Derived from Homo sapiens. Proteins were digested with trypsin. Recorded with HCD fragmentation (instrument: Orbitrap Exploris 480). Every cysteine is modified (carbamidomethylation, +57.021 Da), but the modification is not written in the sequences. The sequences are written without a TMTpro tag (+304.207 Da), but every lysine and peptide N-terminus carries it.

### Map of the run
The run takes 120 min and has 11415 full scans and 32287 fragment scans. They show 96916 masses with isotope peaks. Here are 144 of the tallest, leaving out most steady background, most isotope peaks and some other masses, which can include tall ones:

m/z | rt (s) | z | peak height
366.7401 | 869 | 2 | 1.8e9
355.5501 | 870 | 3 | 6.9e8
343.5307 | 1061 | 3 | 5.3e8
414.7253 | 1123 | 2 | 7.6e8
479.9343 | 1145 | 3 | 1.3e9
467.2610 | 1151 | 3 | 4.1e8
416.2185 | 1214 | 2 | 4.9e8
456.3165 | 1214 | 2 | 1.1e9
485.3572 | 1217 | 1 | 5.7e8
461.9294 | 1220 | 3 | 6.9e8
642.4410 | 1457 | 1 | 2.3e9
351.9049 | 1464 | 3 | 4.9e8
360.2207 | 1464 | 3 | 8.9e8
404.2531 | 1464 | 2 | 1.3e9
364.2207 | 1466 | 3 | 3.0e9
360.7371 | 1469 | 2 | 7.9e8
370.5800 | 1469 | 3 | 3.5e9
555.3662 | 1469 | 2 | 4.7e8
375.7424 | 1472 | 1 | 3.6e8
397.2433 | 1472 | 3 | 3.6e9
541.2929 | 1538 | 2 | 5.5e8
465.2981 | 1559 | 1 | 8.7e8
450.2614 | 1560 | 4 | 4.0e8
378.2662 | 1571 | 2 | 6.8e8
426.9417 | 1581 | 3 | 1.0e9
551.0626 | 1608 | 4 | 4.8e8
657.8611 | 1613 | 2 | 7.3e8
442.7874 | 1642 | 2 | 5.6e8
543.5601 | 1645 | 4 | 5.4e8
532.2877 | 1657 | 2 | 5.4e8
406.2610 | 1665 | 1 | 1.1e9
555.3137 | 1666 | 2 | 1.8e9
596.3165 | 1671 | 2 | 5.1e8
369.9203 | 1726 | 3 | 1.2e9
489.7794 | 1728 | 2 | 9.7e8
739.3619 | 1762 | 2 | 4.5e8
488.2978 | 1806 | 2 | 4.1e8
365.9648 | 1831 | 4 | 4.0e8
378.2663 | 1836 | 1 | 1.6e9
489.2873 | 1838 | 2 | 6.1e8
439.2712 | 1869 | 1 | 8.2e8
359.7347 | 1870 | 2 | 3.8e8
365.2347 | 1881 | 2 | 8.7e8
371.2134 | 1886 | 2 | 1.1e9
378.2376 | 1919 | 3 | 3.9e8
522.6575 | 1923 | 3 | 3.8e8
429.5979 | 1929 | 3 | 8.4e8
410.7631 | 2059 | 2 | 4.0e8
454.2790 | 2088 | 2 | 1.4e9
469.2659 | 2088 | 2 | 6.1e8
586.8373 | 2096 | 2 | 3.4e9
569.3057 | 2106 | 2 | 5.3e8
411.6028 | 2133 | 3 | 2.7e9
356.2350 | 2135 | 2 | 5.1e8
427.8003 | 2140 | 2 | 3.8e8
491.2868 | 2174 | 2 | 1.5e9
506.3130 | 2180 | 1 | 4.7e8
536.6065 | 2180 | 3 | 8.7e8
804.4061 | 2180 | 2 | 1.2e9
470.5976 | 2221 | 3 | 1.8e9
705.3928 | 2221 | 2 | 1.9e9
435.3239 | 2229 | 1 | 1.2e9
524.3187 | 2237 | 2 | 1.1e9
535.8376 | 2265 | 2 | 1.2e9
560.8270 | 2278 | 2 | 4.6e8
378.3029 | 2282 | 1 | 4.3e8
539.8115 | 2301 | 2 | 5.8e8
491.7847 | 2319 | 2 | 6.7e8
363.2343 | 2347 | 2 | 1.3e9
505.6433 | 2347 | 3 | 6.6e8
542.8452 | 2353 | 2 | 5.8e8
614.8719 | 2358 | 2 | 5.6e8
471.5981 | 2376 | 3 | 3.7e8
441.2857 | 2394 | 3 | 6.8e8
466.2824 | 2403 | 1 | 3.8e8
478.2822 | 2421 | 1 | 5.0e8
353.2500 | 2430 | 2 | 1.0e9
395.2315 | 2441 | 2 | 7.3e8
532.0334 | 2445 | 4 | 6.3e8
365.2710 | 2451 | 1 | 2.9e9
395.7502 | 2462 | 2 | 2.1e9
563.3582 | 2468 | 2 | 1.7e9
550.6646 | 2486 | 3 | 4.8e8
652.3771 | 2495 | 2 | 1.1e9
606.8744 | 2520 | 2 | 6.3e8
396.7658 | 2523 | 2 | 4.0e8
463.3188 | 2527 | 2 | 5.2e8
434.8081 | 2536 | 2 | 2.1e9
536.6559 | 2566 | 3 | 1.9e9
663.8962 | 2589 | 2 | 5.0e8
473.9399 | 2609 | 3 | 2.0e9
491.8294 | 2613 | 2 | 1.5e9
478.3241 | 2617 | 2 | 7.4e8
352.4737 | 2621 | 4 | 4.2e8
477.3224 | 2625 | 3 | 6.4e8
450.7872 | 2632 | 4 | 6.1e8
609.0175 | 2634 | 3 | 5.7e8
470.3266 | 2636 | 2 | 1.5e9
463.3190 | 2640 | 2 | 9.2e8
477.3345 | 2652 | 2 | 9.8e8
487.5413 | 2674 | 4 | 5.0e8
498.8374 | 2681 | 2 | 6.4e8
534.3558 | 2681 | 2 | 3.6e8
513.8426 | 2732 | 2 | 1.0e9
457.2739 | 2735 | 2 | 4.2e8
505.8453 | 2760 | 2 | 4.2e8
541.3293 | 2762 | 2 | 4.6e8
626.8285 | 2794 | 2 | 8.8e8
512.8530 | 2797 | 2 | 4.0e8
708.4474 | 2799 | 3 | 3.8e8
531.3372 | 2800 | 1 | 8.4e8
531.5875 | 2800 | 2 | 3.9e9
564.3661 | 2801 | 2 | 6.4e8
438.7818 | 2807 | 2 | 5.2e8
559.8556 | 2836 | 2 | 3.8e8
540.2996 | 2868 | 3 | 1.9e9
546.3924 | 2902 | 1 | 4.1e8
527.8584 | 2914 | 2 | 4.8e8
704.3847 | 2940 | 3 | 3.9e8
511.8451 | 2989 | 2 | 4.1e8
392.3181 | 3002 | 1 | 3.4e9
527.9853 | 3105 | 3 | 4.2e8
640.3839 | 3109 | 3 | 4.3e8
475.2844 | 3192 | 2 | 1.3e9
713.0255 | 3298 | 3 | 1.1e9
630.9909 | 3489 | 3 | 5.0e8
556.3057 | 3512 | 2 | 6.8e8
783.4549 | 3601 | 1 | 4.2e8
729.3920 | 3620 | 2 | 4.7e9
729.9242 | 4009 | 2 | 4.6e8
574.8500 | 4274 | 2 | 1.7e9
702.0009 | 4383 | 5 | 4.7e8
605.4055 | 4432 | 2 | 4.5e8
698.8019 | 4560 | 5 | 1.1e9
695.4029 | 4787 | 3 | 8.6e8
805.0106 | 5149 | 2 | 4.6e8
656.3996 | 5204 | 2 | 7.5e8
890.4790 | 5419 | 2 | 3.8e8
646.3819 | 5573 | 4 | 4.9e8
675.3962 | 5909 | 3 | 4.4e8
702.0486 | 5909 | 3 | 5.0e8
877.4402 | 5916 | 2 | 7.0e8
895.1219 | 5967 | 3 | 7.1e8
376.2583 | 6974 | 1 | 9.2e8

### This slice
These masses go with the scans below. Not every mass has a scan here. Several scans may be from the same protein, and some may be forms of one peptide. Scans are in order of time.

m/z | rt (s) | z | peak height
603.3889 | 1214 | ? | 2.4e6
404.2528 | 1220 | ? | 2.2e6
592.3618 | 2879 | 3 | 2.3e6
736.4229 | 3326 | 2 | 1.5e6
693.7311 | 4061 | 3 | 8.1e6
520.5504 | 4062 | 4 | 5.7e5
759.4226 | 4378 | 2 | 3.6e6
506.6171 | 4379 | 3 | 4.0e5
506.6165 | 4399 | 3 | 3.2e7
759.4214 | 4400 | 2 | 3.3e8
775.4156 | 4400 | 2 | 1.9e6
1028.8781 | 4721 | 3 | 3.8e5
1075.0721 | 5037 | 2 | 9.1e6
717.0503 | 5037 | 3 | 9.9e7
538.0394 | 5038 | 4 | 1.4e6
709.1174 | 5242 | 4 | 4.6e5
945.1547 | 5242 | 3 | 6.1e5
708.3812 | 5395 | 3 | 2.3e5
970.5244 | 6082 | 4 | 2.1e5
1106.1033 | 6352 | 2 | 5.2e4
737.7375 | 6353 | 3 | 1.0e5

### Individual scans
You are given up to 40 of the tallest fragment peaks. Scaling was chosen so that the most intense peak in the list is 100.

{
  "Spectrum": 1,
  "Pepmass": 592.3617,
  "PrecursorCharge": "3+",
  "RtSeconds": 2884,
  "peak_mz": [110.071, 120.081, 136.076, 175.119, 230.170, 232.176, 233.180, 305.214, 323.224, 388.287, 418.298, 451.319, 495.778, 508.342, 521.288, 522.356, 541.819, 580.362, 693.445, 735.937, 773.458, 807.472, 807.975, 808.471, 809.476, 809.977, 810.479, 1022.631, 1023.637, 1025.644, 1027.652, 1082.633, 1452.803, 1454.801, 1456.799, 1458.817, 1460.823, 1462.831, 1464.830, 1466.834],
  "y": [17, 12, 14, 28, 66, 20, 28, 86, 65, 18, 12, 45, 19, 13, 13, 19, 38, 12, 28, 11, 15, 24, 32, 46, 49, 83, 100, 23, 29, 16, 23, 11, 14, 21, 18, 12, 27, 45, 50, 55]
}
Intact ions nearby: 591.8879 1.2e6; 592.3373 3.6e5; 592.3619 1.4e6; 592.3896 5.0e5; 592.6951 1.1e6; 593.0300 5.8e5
Match: TKEN(deam)LEK [80%]
From: Caveolae-associated protein 1 (CAVIN1, Q6NZI2), if the peptide is right
Peak annotations:
mz,ion
305.214,whole tag
808.471,y4+
451.319,y1+
541.819,b4++
693.445,y3+
580.362,y2+
1082.633,b4+

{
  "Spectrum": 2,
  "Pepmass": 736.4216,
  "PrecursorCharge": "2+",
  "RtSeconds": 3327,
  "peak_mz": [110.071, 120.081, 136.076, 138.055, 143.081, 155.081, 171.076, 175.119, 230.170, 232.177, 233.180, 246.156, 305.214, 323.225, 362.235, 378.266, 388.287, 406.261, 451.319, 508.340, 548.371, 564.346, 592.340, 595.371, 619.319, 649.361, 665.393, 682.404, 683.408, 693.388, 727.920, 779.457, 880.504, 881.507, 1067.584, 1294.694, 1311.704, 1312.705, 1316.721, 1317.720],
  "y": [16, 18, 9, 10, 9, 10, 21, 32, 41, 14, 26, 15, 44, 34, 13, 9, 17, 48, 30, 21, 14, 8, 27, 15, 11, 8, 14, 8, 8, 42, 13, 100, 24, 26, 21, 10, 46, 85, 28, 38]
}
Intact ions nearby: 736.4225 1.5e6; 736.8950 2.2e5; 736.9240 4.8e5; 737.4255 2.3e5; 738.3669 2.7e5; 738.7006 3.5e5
Match: TWTPSSGK [99%]
From: Immunoglobulin heavy constant alpha 1 (IGHA1, P01876) (or a close relative)
Peak annotations:
mz,ion
779.457,y5+
406.261,b1+
305.214,whole tag
693.388,b3+
451.319,y1+
592.340,b2+
881.507,y6+ M+1
880.504,y6+
508.340,y2+
595.371,y3+
665.393,a3+
378.266,a1+
564.346,a2+
682.404,y4+

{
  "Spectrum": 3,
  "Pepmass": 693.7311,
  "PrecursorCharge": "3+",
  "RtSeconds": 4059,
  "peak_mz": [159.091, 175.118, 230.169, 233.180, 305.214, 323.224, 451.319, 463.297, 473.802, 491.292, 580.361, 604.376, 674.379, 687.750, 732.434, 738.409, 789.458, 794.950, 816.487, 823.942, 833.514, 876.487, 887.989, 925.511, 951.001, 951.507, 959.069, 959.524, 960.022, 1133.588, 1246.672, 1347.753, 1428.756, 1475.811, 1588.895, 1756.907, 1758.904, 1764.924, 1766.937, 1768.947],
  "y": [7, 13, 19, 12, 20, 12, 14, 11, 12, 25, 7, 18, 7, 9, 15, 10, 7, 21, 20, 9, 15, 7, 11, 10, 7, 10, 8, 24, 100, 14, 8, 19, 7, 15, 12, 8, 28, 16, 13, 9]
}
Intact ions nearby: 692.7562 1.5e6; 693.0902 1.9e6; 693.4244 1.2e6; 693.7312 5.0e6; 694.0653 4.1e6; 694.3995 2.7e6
Match: WLQGSQELPREK [99%]
From: Immunoglobulin heavy constant alpha 1 (IGHA1, P01876) (or a close relative)
Peak annotations:
mz,ion
491.292,b1+
794.950,y11++
305.214,whole tag
816.487,y4-NH3+
1347.753,y9+
604.376,b2+
732.434,b3+
833.514,y4+
1475.811,y10+
1133.588,b7+
451.319,y1+
473.802,y5++
1588.895,y11+
463.297,a1+
738.409,y10++
1246.672,b8+
580.361,y2+
674.379,y9++
159.091,W immonium
789.458,b4+
876.487,b5+

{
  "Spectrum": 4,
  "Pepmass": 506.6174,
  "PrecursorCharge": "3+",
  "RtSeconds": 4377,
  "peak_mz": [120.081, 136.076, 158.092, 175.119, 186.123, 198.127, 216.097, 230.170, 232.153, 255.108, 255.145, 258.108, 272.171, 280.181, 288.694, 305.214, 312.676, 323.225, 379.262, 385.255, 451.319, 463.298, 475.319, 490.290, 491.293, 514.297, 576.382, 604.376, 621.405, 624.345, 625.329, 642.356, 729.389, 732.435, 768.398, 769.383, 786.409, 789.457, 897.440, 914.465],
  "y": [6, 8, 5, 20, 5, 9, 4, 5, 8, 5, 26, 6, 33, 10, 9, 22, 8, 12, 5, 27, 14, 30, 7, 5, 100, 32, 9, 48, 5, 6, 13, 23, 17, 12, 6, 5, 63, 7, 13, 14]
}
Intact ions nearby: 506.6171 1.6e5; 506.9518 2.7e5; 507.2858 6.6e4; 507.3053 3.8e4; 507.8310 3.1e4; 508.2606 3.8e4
Compared with scan 3, the neutral mass is about 561.34 Da lighter. The peaks in common include that scan's b1+, b2+, b3+ and b4+. Shifted by that mass: that scan's y4+ to 272.171 (y2+ here), y9+ to 786.409 (y7+ here), y10+ to 914.465 (y8+ here).
Match: WLQGSQELPR [99%]
From: Immunoglobulin heavy constant alpha 1 (IGHA1, P01876) (or a close relative)
Peak annotations:
mz,ion
491.293,b1+
786.409,y7+
604.376,b2+
272.171,y2+
514.297,y4+
463.298,a1+
385.255,y3+
255.145,y2-NH3+
642.356,y5+
305.214,whole tag
175.119,y1+
729.389,y6+
914.465,y8+
897.440,y8-NH3+
625.329,y5-NH3+
732.435,b3+
576.382,a2+
312.676,y5-H2O++
789.457,b4+
768.398,y7-H2O+
624.345,y5-H2O+
258.108,int(QE)
769.383,y7-NH3+
158.092,y1-NH3+
216.097,int(SQ)

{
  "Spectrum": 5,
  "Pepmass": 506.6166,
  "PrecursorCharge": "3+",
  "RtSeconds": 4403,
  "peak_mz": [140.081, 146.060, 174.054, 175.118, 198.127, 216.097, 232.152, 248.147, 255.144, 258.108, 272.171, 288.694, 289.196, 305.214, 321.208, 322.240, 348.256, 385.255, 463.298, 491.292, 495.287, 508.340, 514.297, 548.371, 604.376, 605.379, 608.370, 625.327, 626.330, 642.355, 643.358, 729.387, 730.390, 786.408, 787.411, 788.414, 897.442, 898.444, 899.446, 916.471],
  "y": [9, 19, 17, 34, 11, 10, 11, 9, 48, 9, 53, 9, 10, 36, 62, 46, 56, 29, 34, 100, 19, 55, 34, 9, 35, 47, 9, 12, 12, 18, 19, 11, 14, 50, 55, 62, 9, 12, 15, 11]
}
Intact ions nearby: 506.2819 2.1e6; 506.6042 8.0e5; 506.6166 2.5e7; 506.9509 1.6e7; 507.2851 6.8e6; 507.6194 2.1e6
The same precursor as scan 4 and at about the same time. Recurring here: that scan's b2+, y1+, y2+, y3+, y4+, y5+, y6+ and y7+.
Match: WLQGSQELPR [99%]
From: Immunoglobulin heavy constant alpha 1 (IGHA1, P01876) (or a close relative)
Peak annotations:
mz,ion
491.292,b1+
272.171,y2+
786.408,y7+
255.144,y2-NH3+
305.214,whole tag
604.376,b2+
463.298,a1+
175.118,y1+
514.297,y4+
385.255,y3+
642.355,y5+
625.327,y5-NH3+
729.387,y6+
216.097,int(SQ)
897.442,y8-NH3+
258.108,int(QE)

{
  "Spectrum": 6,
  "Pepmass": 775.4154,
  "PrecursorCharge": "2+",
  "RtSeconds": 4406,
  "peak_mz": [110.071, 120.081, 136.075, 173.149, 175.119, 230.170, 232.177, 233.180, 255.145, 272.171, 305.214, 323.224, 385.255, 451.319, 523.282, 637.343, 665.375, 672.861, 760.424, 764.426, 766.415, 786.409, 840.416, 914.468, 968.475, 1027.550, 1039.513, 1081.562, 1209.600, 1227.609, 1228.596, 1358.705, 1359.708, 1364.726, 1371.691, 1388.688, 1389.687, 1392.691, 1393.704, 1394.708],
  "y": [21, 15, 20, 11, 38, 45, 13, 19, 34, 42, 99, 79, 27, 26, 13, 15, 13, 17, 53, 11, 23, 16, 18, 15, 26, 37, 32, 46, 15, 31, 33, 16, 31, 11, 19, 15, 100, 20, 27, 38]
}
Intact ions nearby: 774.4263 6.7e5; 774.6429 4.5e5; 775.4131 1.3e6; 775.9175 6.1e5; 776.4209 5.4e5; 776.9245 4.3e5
Against scan 4, this peptide measures about 31.99 Da heavier. Shared peaks include scan 4's y1+, y2+, y3+, y7+ and y8+. Moved by the same mass: that scan's b1+ to 523.282, b3+ to 764.426.
Match: W(diox)LQGSQELPR [90%]
From: Immunoglobulin heavy constant alpha 1 (IGHA1, P01876) (or a close relative)
Peak annotations:
mz,ion
305.214,whole tag
272.171,y2+
175.119,y1+
1027.550,y9+
255.145,y2-NH3+
385.255,y3+
766.415,parent-H2O++
786.409,y7+
914.468,y8+
523.282,b1+
764.426,b3+

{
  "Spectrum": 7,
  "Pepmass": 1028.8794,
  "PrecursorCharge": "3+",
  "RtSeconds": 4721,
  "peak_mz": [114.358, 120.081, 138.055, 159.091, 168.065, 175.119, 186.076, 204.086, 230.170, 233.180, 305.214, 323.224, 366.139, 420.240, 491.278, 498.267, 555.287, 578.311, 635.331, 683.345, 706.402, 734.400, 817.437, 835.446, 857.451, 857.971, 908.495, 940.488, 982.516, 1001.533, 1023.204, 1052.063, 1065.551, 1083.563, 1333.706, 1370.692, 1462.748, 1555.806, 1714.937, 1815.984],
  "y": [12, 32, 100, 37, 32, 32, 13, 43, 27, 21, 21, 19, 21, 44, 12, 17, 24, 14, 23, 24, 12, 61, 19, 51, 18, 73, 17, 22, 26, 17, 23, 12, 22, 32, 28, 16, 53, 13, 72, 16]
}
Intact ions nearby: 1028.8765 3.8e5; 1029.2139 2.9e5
Match: unassigned

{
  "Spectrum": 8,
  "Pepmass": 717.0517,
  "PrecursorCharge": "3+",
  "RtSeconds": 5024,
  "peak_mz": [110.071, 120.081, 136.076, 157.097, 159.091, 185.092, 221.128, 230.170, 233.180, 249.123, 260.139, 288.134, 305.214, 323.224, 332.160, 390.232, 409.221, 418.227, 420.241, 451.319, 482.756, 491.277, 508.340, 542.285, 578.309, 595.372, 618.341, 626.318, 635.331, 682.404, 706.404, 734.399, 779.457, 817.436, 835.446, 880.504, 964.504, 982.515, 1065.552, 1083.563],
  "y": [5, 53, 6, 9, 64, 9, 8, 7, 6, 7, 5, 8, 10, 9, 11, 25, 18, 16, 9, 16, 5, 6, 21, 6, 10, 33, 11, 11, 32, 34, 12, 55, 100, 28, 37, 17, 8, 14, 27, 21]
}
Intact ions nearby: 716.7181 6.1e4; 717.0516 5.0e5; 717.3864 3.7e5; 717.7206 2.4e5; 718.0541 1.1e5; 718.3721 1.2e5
Relative to scan 2, the neutral mass is about 677.30 Da heavier. Shared peaks include scan 2's y1+, y2+, y3+, y4+, y5+ and y6+. Moved by the same mass: scan 2's b1+ to 1083.563 (b8+ here).
Match: DASGVTFTWTPSSGK [99%]
From: Immunoglobulin heavy constant alpha 1 (IGHA1, P01876)
Peak annotations:
mz,ion
779.457,y5+
159.091,W immonium
734.399,b5+
120.081,F immonium
835.446,b6+
682.404,y4+
595.372,y3+
635.331,b4+
817.436,b6-H2O+
1065.552,b8-H2O+
390.232,y5++
508.340,y2+
1083.563,b8+
880.504,y6+
451.319,y1+
982.515,b7+
706.404,a5+
305.214,whole tag
578.309,b3+
157.097,int(GV)
185.092,int(PS)
420.241,b1+
964.504,b7-H2O+
221.128,int(TF-CO)
288.134,int(TW)
249.123,int(TF)
491.277,b2+
260.139,int(TW-CO)

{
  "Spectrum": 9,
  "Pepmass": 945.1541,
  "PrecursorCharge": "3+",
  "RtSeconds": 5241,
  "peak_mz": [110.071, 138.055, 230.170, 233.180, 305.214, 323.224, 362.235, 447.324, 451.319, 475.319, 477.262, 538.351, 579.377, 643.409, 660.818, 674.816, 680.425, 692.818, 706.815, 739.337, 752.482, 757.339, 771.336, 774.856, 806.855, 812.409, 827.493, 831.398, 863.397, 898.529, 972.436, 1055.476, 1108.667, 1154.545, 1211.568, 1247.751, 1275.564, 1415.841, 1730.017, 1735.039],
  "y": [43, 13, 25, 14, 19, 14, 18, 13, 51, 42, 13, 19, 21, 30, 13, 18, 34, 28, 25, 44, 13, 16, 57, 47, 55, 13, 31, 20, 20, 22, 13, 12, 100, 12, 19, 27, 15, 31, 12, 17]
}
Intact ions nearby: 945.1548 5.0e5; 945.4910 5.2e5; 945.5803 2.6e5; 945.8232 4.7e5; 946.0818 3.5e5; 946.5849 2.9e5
Match: GDTFSCM(ox)VGHEALPLAFTQK [99%]
From: Immunoglobulin heavy constant alpha 1 (IGHA1, P01876)
Peak annotations:
mz,ion
1108.667,y7+
771.336,b11++
806.855,b12++
451.319,y1+
110.071,H immonium
680.425,y3+
827.493,y4+
706.815,b10++
898.529,y5+
579.377,y2+
863.397,b13++
305.214,whole tag
1211.568,b9-CH4SO+
362.235,b1+
1275.564,b9+
972.436,b6+
812.409,b5+
477.262,b2+
1055.476,b7-CH4SO+
1154.545,b8-CH4SO+

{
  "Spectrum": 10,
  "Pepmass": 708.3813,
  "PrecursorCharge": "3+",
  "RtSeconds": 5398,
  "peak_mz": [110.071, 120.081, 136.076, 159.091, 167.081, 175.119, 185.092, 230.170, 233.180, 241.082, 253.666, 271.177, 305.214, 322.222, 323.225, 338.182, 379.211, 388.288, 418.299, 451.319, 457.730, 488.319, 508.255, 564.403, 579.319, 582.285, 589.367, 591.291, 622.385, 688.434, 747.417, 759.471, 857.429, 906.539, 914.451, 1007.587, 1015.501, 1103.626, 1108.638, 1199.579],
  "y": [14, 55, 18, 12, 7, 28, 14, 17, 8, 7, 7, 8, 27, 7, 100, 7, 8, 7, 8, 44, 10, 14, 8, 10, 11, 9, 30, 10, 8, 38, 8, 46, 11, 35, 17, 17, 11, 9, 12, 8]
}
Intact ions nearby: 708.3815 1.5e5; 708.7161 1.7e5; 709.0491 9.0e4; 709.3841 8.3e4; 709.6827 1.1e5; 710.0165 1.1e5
Match: Q(-nh3)EPSQGTTTFAVTSILR [35%]; or QEPSQ(-nh3)GTTTFAVTSILR [35%]
The site of the modification is ambiguous.
From: Immunoglobulin heavy constant alpha 1 (IGHA1, P01876), if the peptide is right
Peak annotations (best match):
mz,ion
120.081,F immonium
759.471,y7+
688.434,y6+
906.539,y8+
589.367,y5+
175.119,y1+
305.214,whole tag
1007.587,y9+
914.451,b6+
488.319,y4+
185.092,int(PS)
1108.638,y10+
1015.501,b7+
857.429,b5+
1199.579,b9-H2O+
271.177,y2-NH3+
167.081,int(PS-H2O)

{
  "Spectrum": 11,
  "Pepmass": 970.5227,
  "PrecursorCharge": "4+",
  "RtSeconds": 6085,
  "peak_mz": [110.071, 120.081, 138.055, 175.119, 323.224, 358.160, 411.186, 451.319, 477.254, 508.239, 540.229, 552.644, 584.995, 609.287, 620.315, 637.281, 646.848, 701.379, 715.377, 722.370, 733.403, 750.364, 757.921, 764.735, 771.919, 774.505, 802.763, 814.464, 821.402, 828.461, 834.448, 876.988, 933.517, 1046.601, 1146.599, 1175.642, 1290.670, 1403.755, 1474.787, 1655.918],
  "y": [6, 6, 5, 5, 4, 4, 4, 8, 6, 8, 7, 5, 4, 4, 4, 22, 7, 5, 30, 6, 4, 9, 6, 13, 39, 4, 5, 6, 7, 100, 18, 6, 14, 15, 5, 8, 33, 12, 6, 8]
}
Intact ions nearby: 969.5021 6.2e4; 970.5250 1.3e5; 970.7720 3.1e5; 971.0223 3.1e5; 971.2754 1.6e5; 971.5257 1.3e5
Match: SGNTFRPEVHLLPPPSEELALN(deam)ELVTLTCLAR [98%]
From: Immunoglobulin heavy constant alpha 1 (IGHA1, P01876) (or a close relative)
Peak annotations:
mz,ion
828.461,b12++
771.919,b11++
1290.670,y11+
715.377,b10++
637.281,int(PPPSEE)
834.448,y7+
1046.601,y9+
933.517,y8+
764.735,b18+++
1403.755,y12+
508.239,int(PPPSE)
1655.918,b12+
1175.642,y10+
540.229,int(PPSEE)
646.848,b9++
1474.787,y13+
876.988,b13++
110.071,H immonium
120.081,F immonium
477.254,b10+++
175.119,y1+
552.644,b12+++
1146.599,b18++
620.315,y5+
733.403,y6+
358.160,int(LN(deam)E)
584.995,b13+++
411.186,int(PPSE)

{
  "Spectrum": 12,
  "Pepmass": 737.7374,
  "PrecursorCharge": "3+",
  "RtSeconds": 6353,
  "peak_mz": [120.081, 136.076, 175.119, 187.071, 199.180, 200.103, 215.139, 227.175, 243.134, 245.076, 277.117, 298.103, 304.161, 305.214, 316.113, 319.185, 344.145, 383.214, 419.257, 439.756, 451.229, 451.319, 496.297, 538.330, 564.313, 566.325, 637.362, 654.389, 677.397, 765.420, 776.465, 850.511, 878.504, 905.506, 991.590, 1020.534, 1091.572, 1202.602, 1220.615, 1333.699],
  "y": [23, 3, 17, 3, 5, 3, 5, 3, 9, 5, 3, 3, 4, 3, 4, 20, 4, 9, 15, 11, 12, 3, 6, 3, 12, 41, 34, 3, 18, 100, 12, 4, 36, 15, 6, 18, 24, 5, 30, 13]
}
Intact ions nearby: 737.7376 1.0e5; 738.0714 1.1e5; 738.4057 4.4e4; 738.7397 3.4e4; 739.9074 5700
Match: NFAQIIEADEVLLFER [99%]
From: Ras-related GTP-binding protein A (RRAGA, Q7L523)
Peak annotations:
mz,ion
765.420,b4+
566.325,b2+
878.504,b5+
637.362,b3+
1220.615,y10+
1091.572,y9+
120.081,F immonium
677.397,y5+
1020.534,y8+
175.119,y1+
419.257,b1+
905.506,y7+
1333.699,y11+
451.229,y3+
564.313,y4+
776.465,y6+
243.134,int(IE)
991.590,b6+
1202.602,y10-H2O+
215.139,int(IE-CO)
199.180,int(II-CO)
245.076,int(DE)
304.161,y2+
316.113,int(EAD)
850.511,a5+
344.145,int(DEV)
305.214,whole tag
227.175,int(II)
538.330,a2+
277.117,int(FE)
200.103,int(AQ)
298.103,int(EAD-H2O)
187.071,int(AD)

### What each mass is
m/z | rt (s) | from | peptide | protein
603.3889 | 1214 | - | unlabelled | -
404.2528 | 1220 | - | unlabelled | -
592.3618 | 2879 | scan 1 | TKEN(deam)LEK (uncertain) | CAVIN1, if the peptide is right
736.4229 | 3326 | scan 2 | TWTPSSGK | IGHA1 (or a close relative)
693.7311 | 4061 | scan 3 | WLQGSQELPREK | IGHA1 (or a close relative)
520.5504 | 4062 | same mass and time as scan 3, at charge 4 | WLQGSQELPREK | IGHA1 (or a close relative)
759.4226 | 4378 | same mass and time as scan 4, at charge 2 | WLQGSQELPR | IGHA1 (or a close relative)
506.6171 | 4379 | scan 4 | WLQGSQELPR | IGHA1 (or a close relative)
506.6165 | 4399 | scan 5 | WLQGSQELPR | IGHA1 (or a close relative)
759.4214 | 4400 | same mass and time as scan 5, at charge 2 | WLQGSQELPR | IGHA1 (or a close relative)
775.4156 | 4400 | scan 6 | W(diox)LQGSQELPR | IGHA1 (or a close relative)
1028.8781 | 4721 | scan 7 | unlabelled | -
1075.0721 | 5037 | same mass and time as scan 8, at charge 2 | DASGVTFTWTPSSGK | IGHA1
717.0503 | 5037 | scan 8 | DASGVTFTWTPSSGK | IGHA1
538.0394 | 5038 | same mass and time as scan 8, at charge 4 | DASGVTFTWTPSSGK | IGHA1
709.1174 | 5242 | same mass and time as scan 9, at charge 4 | GDTFSCM(ox)VGHEALPLAFTQK | IGHA1
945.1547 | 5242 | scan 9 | GDTFSCM(ox)VGHEALPLAFTQK | IGHA1
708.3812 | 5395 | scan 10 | Q(-nh3)EPSQGTTTFAVTSILR (only a guess) | IGHA1, if the peptide is right
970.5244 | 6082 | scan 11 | SGNTFRPEVHLLPPPSEELALN(deam)ELVTLTCLAR | IGHA1 (or a close relative)
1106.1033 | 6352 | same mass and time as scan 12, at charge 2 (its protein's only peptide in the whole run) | NFAQIIEADEVLLFER | RRAGA (rests on one peptide)
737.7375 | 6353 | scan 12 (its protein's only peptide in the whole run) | NFAQIIEADEVLLFER | RRAGA (rests on one peptide)

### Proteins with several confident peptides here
- Scans 2, 3, 4, 5, 6, 8, 9 and 11: 6 peptides of Immunoglobulin heavy constant alpha 1 (IGHA1, P01876). These scans cover residues 154-168, 222-253, 264-275 and 308-327 of its 398 residues. 4 of the peptides could also come from a close relative. Scan 10 may belong here too.